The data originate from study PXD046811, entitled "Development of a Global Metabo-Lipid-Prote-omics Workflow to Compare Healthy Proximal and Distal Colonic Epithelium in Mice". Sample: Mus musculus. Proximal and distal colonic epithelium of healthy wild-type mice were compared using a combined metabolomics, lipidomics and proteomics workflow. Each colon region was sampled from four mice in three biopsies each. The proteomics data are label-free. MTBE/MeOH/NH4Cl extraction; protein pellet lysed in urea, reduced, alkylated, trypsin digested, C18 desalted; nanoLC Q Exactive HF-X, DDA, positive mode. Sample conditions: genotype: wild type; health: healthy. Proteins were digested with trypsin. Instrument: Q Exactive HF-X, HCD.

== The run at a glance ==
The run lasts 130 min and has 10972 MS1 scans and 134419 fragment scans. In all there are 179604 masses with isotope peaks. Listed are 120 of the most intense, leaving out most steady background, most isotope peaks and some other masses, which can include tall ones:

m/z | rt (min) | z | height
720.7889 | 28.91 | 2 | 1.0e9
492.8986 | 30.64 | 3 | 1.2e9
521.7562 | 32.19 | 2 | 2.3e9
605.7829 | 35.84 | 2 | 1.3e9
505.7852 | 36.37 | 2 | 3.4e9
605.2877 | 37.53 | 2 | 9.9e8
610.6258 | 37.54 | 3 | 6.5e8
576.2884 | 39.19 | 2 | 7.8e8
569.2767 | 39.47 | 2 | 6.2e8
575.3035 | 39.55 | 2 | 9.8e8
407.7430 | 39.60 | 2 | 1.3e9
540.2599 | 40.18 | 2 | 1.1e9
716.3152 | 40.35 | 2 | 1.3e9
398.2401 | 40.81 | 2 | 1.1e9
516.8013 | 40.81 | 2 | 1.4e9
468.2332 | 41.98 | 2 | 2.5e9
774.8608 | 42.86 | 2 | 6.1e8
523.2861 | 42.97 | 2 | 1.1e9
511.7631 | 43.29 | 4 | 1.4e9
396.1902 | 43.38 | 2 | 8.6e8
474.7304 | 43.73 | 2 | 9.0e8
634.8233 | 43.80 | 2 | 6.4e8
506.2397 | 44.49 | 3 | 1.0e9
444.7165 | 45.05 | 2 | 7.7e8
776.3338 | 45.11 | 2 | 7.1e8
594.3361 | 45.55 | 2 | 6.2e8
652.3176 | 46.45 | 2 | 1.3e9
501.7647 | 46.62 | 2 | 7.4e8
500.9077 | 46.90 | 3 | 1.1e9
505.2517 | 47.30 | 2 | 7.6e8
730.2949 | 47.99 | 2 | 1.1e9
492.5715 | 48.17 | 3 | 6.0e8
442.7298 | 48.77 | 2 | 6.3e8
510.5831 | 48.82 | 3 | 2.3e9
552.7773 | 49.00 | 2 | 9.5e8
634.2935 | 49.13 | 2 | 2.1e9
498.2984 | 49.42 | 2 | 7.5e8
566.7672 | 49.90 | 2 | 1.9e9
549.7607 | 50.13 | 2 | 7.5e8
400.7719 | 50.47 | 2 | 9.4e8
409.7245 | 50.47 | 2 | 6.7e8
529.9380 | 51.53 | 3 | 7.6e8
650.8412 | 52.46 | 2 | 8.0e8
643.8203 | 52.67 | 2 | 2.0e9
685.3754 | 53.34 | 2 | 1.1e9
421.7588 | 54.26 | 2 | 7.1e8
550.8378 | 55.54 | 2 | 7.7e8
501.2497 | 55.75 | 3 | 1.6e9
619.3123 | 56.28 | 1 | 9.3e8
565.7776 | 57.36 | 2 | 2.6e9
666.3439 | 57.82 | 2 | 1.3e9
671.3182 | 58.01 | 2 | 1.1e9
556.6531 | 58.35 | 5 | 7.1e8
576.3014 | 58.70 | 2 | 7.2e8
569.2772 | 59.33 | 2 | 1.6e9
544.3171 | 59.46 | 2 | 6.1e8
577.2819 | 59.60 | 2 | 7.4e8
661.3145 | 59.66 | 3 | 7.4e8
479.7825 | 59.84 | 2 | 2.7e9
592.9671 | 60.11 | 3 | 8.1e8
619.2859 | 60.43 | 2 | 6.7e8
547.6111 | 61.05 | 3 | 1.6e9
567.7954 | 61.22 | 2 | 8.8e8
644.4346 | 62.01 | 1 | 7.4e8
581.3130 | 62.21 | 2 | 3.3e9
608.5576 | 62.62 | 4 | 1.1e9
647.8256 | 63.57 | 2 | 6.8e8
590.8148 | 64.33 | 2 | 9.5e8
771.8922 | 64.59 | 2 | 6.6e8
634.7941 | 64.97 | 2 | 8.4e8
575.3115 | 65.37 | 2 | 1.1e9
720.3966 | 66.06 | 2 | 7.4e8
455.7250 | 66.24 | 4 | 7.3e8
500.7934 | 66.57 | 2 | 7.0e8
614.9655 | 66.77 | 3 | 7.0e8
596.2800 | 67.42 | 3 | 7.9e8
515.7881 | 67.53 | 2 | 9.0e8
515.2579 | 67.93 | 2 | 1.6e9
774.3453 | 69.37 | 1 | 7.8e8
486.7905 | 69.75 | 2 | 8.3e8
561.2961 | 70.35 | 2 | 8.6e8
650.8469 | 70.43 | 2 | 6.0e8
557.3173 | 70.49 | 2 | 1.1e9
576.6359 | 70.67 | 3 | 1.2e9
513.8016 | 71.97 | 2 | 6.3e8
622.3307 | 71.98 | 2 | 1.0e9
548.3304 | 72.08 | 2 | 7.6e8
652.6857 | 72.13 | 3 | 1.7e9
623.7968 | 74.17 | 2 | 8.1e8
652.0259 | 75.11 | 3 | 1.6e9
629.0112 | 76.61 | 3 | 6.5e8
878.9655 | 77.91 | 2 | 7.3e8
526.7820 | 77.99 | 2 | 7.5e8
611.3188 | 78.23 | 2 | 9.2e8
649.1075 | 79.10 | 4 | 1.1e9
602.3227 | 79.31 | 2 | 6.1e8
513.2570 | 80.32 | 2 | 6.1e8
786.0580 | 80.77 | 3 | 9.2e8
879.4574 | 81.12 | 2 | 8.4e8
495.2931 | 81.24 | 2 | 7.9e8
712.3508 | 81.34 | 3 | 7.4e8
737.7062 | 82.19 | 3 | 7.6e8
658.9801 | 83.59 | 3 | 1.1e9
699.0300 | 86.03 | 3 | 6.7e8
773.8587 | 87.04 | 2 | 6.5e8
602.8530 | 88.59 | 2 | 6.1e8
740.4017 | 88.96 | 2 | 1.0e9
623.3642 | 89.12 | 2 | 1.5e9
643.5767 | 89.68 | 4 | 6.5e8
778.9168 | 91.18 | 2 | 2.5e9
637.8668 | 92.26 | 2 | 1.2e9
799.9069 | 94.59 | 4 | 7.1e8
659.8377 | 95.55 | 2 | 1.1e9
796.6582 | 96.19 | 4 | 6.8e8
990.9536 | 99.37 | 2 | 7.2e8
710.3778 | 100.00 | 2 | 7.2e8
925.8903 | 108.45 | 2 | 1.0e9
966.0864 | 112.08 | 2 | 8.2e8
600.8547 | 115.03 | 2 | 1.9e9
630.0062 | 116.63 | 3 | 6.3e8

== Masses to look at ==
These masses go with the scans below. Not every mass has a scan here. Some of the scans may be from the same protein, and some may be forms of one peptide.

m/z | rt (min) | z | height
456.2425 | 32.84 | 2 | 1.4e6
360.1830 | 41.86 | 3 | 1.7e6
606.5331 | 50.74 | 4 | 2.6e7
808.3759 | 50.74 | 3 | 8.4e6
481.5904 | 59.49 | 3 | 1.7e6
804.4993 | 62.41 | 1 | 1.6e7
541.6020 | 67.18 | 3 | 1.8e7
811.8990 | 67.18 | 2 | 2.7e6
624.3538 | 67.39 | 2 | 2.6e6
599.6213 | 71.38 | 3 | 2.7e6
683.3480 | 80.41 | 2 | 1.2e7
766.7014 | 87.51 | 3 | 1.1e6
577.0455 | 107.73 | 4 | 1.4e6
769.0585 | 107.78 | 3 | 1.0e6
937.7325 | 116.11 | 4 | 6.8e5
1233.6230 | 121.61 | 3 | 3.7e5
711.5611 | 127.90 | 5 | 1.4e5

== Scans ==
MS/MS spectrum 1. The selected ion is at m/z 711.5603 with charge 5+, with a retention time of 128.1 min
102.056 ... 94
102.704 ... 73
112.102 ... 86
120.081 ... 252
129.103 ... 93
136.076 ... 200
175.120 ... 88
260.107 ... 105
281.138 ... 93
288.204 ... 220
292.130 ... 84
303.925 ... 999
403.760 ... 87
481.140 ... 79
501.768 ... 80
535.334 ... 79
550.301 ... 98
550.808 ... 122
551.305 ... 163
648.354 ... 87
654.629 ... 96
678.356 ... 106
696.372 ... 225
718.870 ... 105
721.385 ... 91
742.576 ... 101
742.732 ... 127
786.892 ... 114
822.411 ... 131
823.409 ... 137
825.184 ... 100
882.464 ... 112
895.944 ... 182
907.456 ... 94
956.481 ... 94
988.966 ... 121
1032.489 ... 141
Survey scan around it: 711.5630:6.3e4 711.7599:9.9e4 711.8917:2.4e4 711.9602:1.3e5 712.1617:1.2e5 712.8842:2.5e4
Call: DKHPELPLAVYQVSGEFAMLWHGAQAGAFDLR
Confidence: probable
Close rivals: none
Protein: Delta-aminolevulinic acid dehydratase (Alad, P10518)
Explained peaks: 102.06 (imm(E)), 120.08 (imm(F)), 136.08 (imm(Y)), 175.12 (y1), 288.20 (y2), 292.13 (YQ internal), 550.30 (y4), 550.81 (b10++), 551.31 (b10++ M+1), 678.36 (y6), 696.37 (b12++), 786.89 (y14++), 822.41 (y15++), 882.46 (b16++), 895.94 (y16++), 988.97 (y18++), 1032.49 (y19++)

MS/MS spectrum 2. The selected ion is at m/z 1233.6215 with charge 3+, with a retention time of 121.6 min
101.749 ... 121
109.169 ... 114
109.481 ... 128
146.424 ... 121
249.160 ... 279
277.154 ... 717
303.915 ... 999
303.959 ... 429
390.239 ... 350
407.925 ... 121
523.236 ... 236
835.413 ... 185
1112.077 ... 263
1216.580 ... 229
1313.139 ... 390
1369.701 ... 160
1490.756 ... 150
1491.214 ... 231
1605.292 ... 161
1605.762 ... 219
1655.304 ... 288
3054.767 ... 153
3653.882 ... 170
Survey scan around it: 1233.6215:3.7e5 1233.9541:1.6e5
Call: YLIVN[Deamidated]DNQISEWSFINELDKLQSLQALSC[Carbamidomethyl]TR
Confidence: uncertain
Close rivals: YLIVNDN[Deamidated]QISEWSFINELDKLQSLQALSC[Carbamidomethyl]TR - outside chance; YLIVNDNQISEWSFINELDKLQSLQALSC[Carbamidomethyl]TR isolated at M+1 - outside chance
Protein: Tubulin-specific chaperone E (Tbce, Q8CIV8)
Explained peaks, assuming the first: 249.16 (a2), 277.15 (b2), 390.24 (b3), 523.24 (y4), 835.41 (y7), 1112.08 (y19++), 1313.14 (y22++), 1369.70 (y23++), 1490.76 (y25++), 1605.76 (y27++), 1655.30 (y28++)

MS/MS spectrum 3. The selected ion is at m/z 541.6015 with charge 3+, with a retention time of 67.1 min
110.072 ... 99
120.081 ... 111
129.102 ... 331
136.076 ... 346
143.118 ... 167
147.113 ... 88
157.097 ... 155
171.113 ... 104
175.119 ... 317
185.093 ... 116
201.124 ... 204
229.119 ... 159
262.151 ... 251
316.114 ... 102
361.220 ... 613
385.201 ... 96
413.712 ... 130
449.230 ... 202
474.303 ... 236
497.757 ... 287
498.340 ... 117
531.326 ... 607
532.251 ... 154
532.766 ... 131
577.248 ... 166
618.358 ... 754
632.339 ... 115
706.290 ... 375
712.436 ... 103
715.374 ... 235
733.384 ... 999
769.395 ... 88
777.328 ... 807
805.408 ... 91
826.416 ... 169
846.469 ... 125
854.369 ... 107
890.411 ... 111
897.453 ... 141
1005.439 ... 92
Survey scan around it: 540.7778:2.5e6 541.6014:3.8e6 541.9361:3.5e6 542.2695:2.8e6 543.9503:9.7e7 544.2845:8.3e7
Call: KMMADEALDSGLVSR
Confidence: secure
Close rivals: none
Protein: Delta(3,5)-Delta(2,4)-dienoyl-CoA isomerase, mitochondrial (Ech1, O35459)
Explained peaks: 143.12 (GL-CO internal), 171.11 (GL internal), 175.12 (y1), 201.12 (LD-CO internal), 229.12 (LD internal), 262.15 (y2), 316.11 (ADE internal), 361.22 (y3), 474.30 (y4), 531.33 (y5), 577.25 (b5), 618.36 (y6), 706.29 (b6), 715.37 (y7-H2O), 733.38 (y7), 777.33 (b7), 846.47 (y8), 890.41 (b8), 1005.44 (b9)

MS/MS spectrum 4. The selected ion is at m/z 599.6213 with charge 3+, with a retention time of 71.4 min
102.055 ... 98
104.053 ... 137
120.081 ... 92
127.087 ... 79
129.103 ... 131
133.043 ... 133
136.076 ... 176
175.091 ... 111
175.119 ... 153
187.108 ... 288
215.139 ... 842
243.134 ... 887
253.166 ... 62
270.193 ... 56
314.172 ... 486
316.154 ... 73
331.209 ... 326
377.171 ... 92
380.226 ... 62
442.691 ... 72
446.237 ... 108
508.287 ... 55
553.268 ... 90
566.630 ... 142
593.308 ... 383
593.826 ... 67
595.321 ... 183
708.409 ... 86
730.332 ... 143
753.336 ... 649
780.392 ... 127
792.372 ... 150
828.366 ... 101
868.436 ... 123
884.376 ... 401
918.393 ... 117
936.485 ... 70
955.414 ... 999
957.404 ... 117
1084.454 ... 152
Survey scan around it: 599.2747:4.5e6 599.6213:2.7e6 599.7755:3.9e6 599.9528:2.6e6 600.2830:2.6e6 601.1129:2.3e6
Call: C[Carbamidomethyl]DRNLAMGVNLTSMSK
Confidence: probable
Close rivals: none
Protein: Proliferating cell nuclear antigen (Pcna, P17918)
Explained peaks: 104.05 (imm(M)), 129.10 (y1-H2O), 133.04 (a1), 553.27 (y5), 730.33 (b6), 780.39 (y7), 918.39 (b8), 936.49 (y9)
Another precursor seems to contribute: LEAMC[Carbamidomethyl]FDGVR [z=2] - 175.12 (y1), 243.13 (b2), 314.17 (b3), 331.21 (y3), 446.24 (y4), 593.31 (y5), 753.34 (y6), 884.38 (y7), 955.41 (y8), 1084.45 (y9)

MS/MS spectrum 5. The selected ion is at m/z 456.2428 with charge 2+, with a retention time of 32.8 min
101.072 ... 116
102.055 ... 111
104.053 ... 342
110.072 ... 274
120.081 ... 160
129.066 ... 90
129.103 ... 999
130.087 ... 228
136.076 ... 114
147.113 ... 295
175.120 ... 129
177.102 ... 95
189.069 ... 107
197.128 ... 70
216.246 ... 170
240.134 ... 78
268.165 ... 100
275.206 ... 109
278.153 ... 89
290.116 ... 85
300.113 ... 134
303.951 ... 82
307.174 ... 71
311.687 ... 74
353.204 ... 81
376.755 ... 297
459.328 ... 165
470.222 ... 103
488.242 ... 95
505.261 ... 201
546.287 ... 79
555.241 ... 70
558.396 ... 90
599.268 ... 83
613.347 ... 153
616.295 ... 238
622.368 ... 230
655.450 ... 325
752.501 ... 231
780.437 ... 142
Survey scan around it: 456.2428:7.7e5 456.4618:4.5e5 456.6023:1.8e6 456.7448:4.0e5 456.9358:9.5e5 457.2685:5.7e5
Call: MGTPHLQK
Confidence: probable
Close rivals: none
Protein: Dynamin-2 (Dnm2, P39054) (or a close relative)
Explained peaks: 101.07 (imm(Q)), 104.05 (imm(M)), 110.07 (imm(H)), 129.10 (y1-H2O), 130.09 (y1-NH3), 147.11 (y1), 189.07 (b2), 290.12 (b3), 311.69 (y5++), 353.20 (y6-H2O++), 622.37 (y5), 780.44 (y7)
Another precursor seems to contribute: KEETQPPVALKK [z=3] - 275.21 (y2), 459.33 (y4), 558.40 (y5), 616.30 (b5), 655.45 (y6), 752.50 (y7)

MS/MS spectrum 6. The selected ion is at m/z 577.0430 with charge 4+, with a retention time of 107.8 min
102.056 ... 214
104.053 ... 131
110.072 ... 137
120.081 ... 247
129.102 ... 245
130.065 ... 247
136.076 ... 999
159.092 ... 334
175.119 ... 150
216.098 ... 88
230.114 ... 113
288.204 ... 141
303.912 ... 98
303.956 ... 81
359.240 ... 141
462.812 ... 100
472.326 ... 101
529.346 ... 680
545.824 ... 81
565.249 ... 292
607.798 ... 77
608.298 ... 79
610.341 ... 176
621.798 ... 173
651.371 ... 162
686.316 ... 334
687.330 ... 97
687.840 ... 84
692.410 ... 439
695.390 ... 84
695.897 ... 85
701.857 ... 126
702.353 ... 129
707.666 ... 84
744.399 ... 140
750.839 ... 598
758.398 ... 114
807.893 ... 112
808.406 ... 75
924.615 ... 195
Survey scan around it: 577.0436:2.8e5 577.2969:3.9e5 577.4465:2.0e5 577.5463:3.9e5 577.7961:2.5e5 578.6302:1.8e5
Call: RMEQHWGFGLEELYGLALR
Confidence: secure
Close rivals: none
Protein: Golgi resident protein GCP60 (Acbd3, Q8BMP6)
Explained peaks: 102.06 (imm(E)), 104.05 (imm(M)), 110.07 (imm(H)), 120.08 (imm(F)), 136.08 (imm(Y)), 159.09 (imm(W)), 175.12 (y1), 288.20 (y2), 359.24 (y3), 472.33 (y4), 529.35 (y5), 565.25 (b9++), 621.80 (b10++), 686.32 (b11++), 692.41 (y6), 750.84 (b12++)

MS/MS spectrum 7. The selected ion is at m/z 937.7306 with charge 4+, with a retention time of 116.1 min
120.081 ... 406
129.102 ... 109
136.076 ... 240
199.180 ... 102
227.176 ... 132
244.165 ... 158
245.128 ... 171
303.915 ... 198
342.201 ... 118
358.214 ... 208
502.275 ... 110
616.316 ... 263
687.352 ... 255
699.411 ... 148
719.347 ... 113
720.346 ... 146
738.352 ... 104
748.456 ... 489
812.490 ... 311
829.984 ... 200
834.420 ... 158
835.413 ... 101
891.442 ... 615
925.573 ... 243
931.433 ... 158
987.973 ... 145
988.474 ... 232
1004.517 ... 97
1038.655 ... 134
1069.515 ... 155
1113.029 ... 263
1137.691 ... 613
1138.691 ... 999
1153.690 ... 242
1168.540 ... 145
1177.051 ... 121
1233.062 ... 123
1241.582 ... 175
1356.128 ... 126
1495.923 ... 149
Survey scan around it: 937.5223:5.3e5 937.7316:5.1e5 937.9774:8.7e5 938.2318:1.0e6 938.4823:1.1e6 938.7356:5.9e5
Call: TKDQILLLIDIEQSYINTNHEDFIGFANAQQR
Confidence: secure
Close rivals: none
Protein: Dynamin-2 (Dnm2, P39054)
Explained peaks: 120.08 (imm(F)), 136.08 (imm(Y)), 199.18 (IL-CO internal), 227.18 (IL internal), 342.20 (LID internal), 502.28 (y4), 616.32 (y5), 687.35 (y6), 699.41 (b6), 812.49 (b7), 834.42 (y7), 891.44 (y8), 925.57 (b8), 931.43 (y16++), 987.97 (y17++), 988.47 (y17++ M+1), 1004.52 (y9), 1038.66 (b9), 1069.52 (y18++), 1113.03 (y19++), 1153.69 (b10), 1168.54 (y20-NH3++), 1177.05 (y20++), 1233.06 (y21-NH3++), 1241.58 (y21++)

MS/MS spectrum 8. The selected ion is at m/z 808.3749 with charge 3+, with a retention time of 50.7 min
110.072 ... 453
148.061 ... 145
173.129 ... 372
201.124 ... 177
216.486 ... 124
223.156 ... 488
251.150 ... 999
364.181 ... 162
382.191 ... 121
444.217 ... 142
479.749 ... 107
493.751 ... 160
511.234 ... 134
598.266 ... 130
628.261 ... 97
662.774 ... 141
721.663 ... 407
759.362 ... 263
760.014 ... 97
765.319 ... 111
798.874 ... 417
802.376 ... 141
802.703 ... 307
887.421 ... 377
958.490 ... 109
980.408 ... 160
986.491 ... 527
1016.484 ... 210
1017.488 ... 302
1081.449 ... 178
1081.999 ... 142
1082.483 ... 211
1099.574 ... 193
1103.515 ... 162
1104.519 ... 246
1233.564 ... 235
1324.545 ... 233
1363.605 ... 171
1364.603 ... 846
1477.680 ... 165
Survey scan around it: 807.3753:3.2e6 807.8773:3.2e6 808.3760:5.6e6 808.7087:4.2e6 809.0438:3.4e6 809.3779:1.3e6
Call: TVETRDGQVINETSQHHDDLE
Confidence: secure
Close rivals: none
Protein: Vimentin (Vim, P20152)
Explained peaks: 110.07 (imm(H)), 148.06 (y1), 173.13 (a2), 201.12 (b2), 444.22 (b8++), 493.75 (b9++), 628.26 (y5), 662.77 (y11++), 759.36 (b7), 765.32 (y6), 802.38 (precursor-H2O+++), 802.70 (precursor-NH3+++), 887.42 (b8), 958.49 (a9), 980.41 (y8), 986.49 (b9), 1081.45 (y9), 1082.00 (b19++), 1099.57 (b10), 1324.55 (y11)
Another precursor seems to contribute: HLMESPANEMTPTR [z=2] - 251.15 (b2), 382.19 (b3), 511.23 (b4), 598.27 (b5), 1016.48 (y9), 1103.52 (y10), 1363.61 (y12)

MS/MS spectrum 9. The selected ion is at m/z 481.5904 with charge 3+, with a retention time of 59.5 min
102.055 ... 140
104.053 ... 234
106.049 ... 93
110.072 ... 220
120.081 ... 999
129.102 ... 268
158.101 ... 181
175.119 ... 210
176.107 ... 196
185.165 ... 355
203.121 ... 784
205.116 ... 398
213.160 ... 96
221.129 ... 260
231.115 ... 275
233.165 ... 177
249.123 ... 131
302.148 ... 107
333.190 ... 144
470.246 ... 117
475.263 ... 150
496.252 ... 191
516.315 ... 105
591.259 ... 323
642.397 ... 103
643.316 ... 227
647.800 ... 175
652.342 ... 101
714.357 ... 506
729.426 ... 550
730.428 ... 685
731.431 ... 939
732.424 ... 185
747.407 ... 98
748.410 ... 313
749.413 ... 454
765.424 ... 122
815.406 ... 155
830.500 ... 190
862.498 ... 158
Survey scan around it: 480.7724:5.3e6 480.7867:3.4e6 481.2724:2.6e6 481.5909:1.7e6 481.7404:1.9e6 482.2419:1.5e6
Call: QRPTFETLHWK
Confidence: uncertain
Close rivals: none
Protein: Tyrosine-protein kinase FRK (Frk, Q922K9), if the peptide is right
Explained peaks: 102.06 (imm(E)), 110.07 (imm(H)), 120.08 (imm(F)), 129.10 (y1-H2O), 333.19 (y2), 470.25 (y3)
Another precursor seems to contribute: FTAFYASR [z=2] - 175.12 (y1), 249.12 (b2), 496.25 (y4), 643.32 (y5), 714.36 (y6), 815.41 (y7)

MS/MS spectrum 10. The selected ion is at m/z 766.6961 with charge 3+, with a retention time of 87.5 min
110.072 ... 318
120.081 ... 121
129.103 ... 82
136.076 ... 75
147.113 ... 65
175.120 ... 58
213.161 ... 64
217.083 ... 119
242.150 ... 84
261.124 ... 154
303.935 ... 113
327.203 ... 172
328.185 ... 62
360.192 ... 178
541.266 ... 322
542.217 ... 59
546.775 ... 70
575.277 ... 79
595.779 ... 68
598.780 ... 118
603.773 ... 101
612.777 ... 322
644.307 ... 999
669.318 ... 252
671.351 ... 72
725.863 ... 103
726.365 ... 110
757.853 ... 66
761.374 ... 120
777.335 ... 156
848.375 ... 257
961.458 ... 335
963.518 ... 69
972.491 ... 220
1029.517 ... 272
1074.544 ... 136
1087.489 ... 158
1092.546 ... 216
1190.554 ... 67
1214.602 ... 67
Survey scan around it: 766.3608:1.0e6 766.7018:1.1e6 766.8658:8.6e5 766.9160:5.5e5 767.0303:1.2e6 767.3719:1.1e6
Call: C[Pyro-carbamidomethyl]EDRPVVFTHLLASDSESPR
Confidence: outside chance
Close rivals: none
Protein: UPF0598 protein C8orf82 homolog (Q8VE95), if the peptide is right
Explained peaks: 110.07 (imm(H)), 120.08 (imm(F)), 175.12 (y1), 575.28 (y5), 603.77 (b10-H2O++), 612.78 (b10++), 669.32 (b11++), 725.86 (b12++), 726.37 (b12++ M+1), 761.37 (b13++), 777.34 (y7), 848.38 (y8), 961.46 (y9), 1074.54 (y10), 1087.49 (b9)

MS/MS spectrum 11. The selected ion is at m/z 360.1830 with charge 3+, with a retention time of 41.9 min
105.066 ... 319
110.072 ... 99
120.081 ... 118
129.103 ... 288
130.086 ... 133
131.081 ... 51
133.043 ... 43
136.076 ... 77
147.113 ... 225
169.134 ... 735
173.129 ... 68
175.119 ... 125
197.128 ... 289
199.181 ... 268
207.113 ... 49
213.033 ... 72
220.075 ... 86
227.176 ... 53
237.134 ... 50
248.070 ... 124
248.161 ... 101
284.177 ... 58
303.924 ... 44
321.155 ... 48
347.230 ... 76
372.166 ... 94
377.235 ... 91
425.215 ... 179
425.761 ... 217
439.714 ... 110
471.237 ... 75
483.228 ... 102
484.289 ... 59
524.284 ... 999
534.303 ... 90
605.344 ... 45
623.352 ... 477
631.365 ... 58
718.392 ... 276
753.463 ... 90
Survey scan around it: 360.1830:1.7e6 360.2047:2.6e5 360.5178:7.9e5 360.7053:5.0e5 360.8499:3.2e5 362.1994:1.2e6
Call: ISC[Carbamidomethyl]SFHVTK
Confidence: secure
Close rivals: none
Protein: Oxidoreductase NAD-binding domain-containing protein 1 (Oxnad1, Q8VE38)
Explained peaks: 110.07 (imm(H)), 120.08 (imm(F)), 129.10 (y1-H2O), 130.09 (y1-NH3), 133.04 (imm(C(cam))), 147.11 (y1), 173.13 (a2), 248.16 (y2), 347.23 (y3), 372.17 (SFH internal), 439.71 (y7++), 471.24 (SFHV internal), 483.23 (y8++), 484.29 (y4), 718.39 (y6)

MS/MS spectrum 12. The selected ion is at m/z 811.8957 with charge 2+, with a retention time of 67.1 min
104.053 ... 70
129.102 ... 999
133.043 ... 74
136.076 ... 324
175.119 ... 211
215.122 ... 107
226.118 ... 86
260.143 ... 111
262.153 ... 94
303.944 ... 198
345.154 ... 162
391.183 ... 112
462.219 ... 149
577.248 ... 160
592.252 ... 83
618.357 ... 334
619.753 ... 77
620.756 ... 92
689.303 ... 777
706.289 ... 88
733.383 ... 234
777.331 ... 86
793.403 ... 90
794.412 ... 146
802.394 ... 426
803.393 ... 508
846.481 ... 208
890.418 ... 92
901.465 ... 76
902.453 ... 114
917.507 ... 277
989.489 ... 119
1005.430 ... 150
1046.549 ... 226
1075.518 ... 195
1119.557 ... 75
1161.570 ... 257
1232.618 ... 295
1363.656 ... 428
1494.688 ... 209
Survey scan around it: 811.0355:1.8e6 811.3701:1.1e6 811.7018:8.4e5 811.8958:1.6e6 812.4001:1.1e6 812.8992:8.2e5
The same neutral mass as scan 3, at another charge and at about the same time. The peaks in common include scan 3's b7, b8, b9, y1, y2, y6, y7 and y8.
Call: KMMADEALDSGLVSR
Confidence: secure
Close rivals: none
Protein: Delta(3,5)-Delta(2,4)-dienoyl-CoA isomerase, mitochondrial (Ech1, O35459)
Explained peaks: 104.05 (imm(M)), 175.12 (y1), 260.14 (b2), 262.15 (y2), 391.18 (b3), 462.22 (b4), 577.25 (b5), 618.36 (y6), 706.29 (b6), 733.38 (y7), 777.33 (b7), 803.39 (precursor-NH3++), 846.48 (y8), 890.42 (b8), 917.51 (y9), 1005.43 (b9), 1046.55 (y10), 1161.57 (y11), 1232.62 (y12), 1363.66 (y13), 1494.69 (y14)

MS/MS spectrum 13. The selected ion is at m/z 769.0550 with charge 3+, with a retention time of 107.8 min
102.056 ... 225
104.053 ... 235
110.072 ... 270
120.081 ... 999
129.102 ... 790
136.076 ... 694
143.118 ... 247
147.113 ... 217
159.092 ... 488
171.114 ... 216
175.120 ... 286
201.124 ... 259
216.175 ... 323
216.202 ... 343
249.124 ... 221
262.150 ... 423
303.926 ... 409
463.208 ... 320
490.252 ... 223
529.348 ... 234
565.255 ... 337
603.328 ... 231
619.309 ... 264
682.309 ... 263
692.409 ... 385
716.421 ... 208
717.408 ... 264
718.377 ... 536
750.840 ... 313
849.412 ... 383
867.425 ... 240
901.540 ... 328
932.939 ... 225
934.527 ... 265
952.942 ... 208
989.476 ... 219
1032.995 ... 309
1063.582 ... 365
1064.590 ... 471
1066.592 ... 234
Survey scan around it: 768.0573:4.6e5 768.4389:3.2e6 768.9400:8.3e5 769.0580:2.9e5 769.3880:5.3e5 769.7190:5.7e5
The same neutral mass as scan 6, at another charge and at about the same time. The peaks in common include scan 6's b9++, b12++, y1, y5 and y6.
Call: RMEQHWGFGLEELYGLALR
Confidence: secure
Close rivals: none
Protein: Golgi resident protein GCP60 (Acbd3, Q8BMP6)
Explained peaks: 102.06 (imm(E)), 104.05 (imm(M)), 110.07 (imm(H)), 120.08 (imm(F)), 136.08 (imm(Y)), 143.12 (GL-CO internal), 159.09 (imm(W)), 171.11 (GL internal), 175.12 (y1), 463.21 (b7++), 529.35 (y5), 565.26 (b9++), 682.31 (b5), 692.41 (y6), 750.84 (b12++), 934.53 (y8), 1063.58 (y9), 1064.59 (y9 M+1)

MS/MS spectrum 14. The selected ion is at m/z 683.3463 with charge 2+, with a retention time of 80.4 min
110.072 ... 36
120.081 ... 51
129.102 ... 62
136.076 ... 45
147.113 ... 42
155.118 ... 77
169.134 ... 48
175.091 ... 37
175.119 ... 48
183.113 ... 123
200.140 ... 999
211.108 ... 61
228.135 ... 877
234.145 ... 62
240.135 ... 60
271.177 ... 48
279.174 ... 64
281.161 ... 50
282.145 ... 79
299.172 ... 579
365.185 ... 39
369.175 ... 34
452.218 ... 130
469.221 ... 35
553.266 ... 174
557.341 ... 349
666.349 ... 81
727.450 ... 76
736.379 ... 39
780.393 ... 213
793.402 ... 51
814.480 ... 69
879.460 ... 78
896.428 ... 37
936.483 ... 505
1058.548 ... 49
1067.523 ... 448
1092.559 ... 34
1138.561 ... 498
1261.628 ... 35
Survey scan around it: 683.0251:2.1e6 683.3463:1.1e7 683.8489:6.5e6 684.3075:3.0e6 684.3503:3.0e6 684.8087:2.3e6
Against scan 4, the neutral mass is about 431.16 Da lighter. Shared peaks include scan 4's y5, y7 and y9. Shifted by that mass: scan 4's b6 to 299.17 (b3 here).
Call: NLAMGVNLTSMSK
Confidence: secure
Close rivals: none
Protein: Proliferating cell nuclear antigen (Pcna, P17918)
Explained peaks: 129.10 (y1-H2O), 147.11 (y1), 200.14 (a2), 211.11 (b2-NH3), 228.14 (b2), 234.15 (y2), 271.18 (a3), 281.16 (b3-H2O), 282.15 (b3-NH3), 299.17 (b3), 365.19 (y3), 452.22 (y4), 469.22 (b5-H2O), 553.27 (y5), 666.35 (y6), 780.39 (y7), 879.46 (y8), 936.48 (y9), 1067.52 (y10), 1138.56 (y11)

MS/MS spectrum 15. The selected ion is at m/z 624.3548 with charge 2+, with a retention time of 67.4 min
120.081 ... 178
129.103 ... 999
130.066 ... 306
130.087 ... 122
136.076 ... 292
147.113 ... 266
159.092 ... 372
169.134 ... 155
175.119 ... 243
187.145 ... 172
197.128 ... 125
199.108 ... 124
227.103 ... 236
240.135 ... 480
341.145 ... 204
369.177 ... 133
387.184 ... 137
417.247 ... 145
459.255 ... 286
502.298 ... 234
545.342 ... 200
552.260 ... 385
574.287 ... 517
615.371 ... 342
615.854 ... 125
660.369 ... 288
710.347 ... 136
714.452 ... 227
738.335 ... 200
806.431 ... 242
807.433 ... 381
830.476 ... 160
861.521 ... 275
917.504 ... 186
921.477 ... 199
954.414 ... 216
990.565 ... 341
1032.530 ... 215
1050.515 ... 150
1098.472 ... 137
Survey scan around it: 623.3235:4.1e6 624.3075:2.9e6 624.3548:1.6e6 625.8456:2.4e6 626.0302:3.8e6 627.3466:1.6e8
Call: EKEFVLGNLAK
Confidence: secure
Close rivals: none
Protein: Alanine aminotransferase 2 (Gpt2, Q8BGT5)
Explained peaks: 120.08 (imm(F)), 129.10 (y1-H2O), 130.09 (y1-NH3), 147.11 (y1), 240.14 (b2-H2O), 369.18 (b3-H2O), 387.18 (b3), 417.25 (FVLG internal), 502.30 (y5), 714.45 (y7), 861.52 (y8), 990.57 (y9)

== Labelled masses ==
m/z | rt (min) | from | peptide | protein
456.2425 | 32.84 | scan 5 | MGTPHLQK | Dnm2 (or a close relative)
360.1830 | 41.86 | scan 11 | ISC[Carbamidomethyl]SFHVTK | Oxnad1
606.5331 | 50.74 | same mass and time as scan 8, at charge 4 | TVETRDGQVINETSQHHDDLE | Vim
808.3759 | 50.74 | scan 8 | TVETRDGQVINETSQHHDDLE | Vim
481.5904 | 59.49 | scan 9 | QRPTFETLHWK (uncertain) | Frk, if the peptide is right
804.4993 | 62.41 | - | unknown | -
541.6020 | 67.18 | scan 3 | KMMADEALDSGLVSR | Ech1
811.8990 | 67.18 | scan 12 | KMMADEALDSGLVSR | Ech1
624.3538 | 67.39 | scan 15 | EKEFVLGNLAK | Gpt2
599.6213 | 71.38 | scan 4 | C[Carbamidomethyl]DRNLAMGVNLTSMSK | Pcna
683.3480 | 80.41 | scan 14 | NLAMGVNLTSMSK | Pcna
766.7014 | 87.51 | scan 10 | C[Pyro-carbamidomethyl]EDRPVVFTHLLASDSESPR (only a guess) | UPF0598 protein C8orf82 homolog (Q8VE95), if the peptide is right
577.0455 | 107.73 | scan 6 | RMEQHWGFGLEELYGLALR | Acbd3
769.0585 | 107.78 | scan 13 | RMEQHWGFGLEELYGLALR | Acbd3
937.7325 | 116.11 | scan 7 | TKDQILLLIDIEQSYINTNHEDFIGFANAQQR | Dnm2
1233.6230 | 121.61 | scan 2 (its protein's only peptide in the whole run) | YLIVN[Deamidated]DNQISEWSFINELDKLQSLQALSC[Carbamidomethyl]TR (modification uncertain) | Tbce (rests on one peptide)
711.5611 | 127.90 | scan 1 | DKHPELPLAVYQVSGEFAMLWHGAQAGAFDLR | Alad

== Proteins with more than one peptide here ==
- Scans 4 and 14: 2 peptides of Proliferating cell nuclear antigen (Pcna, P17918). These scans cover residues 62-77 of its 261 residues.
- Scans 5 and 7: 2 peptides of Dynamin-2 (Dnm2, P39054). These scans cover residues 272-279 and 471-502 of its 870 residues. 1 of the peptides could also come from a close relative.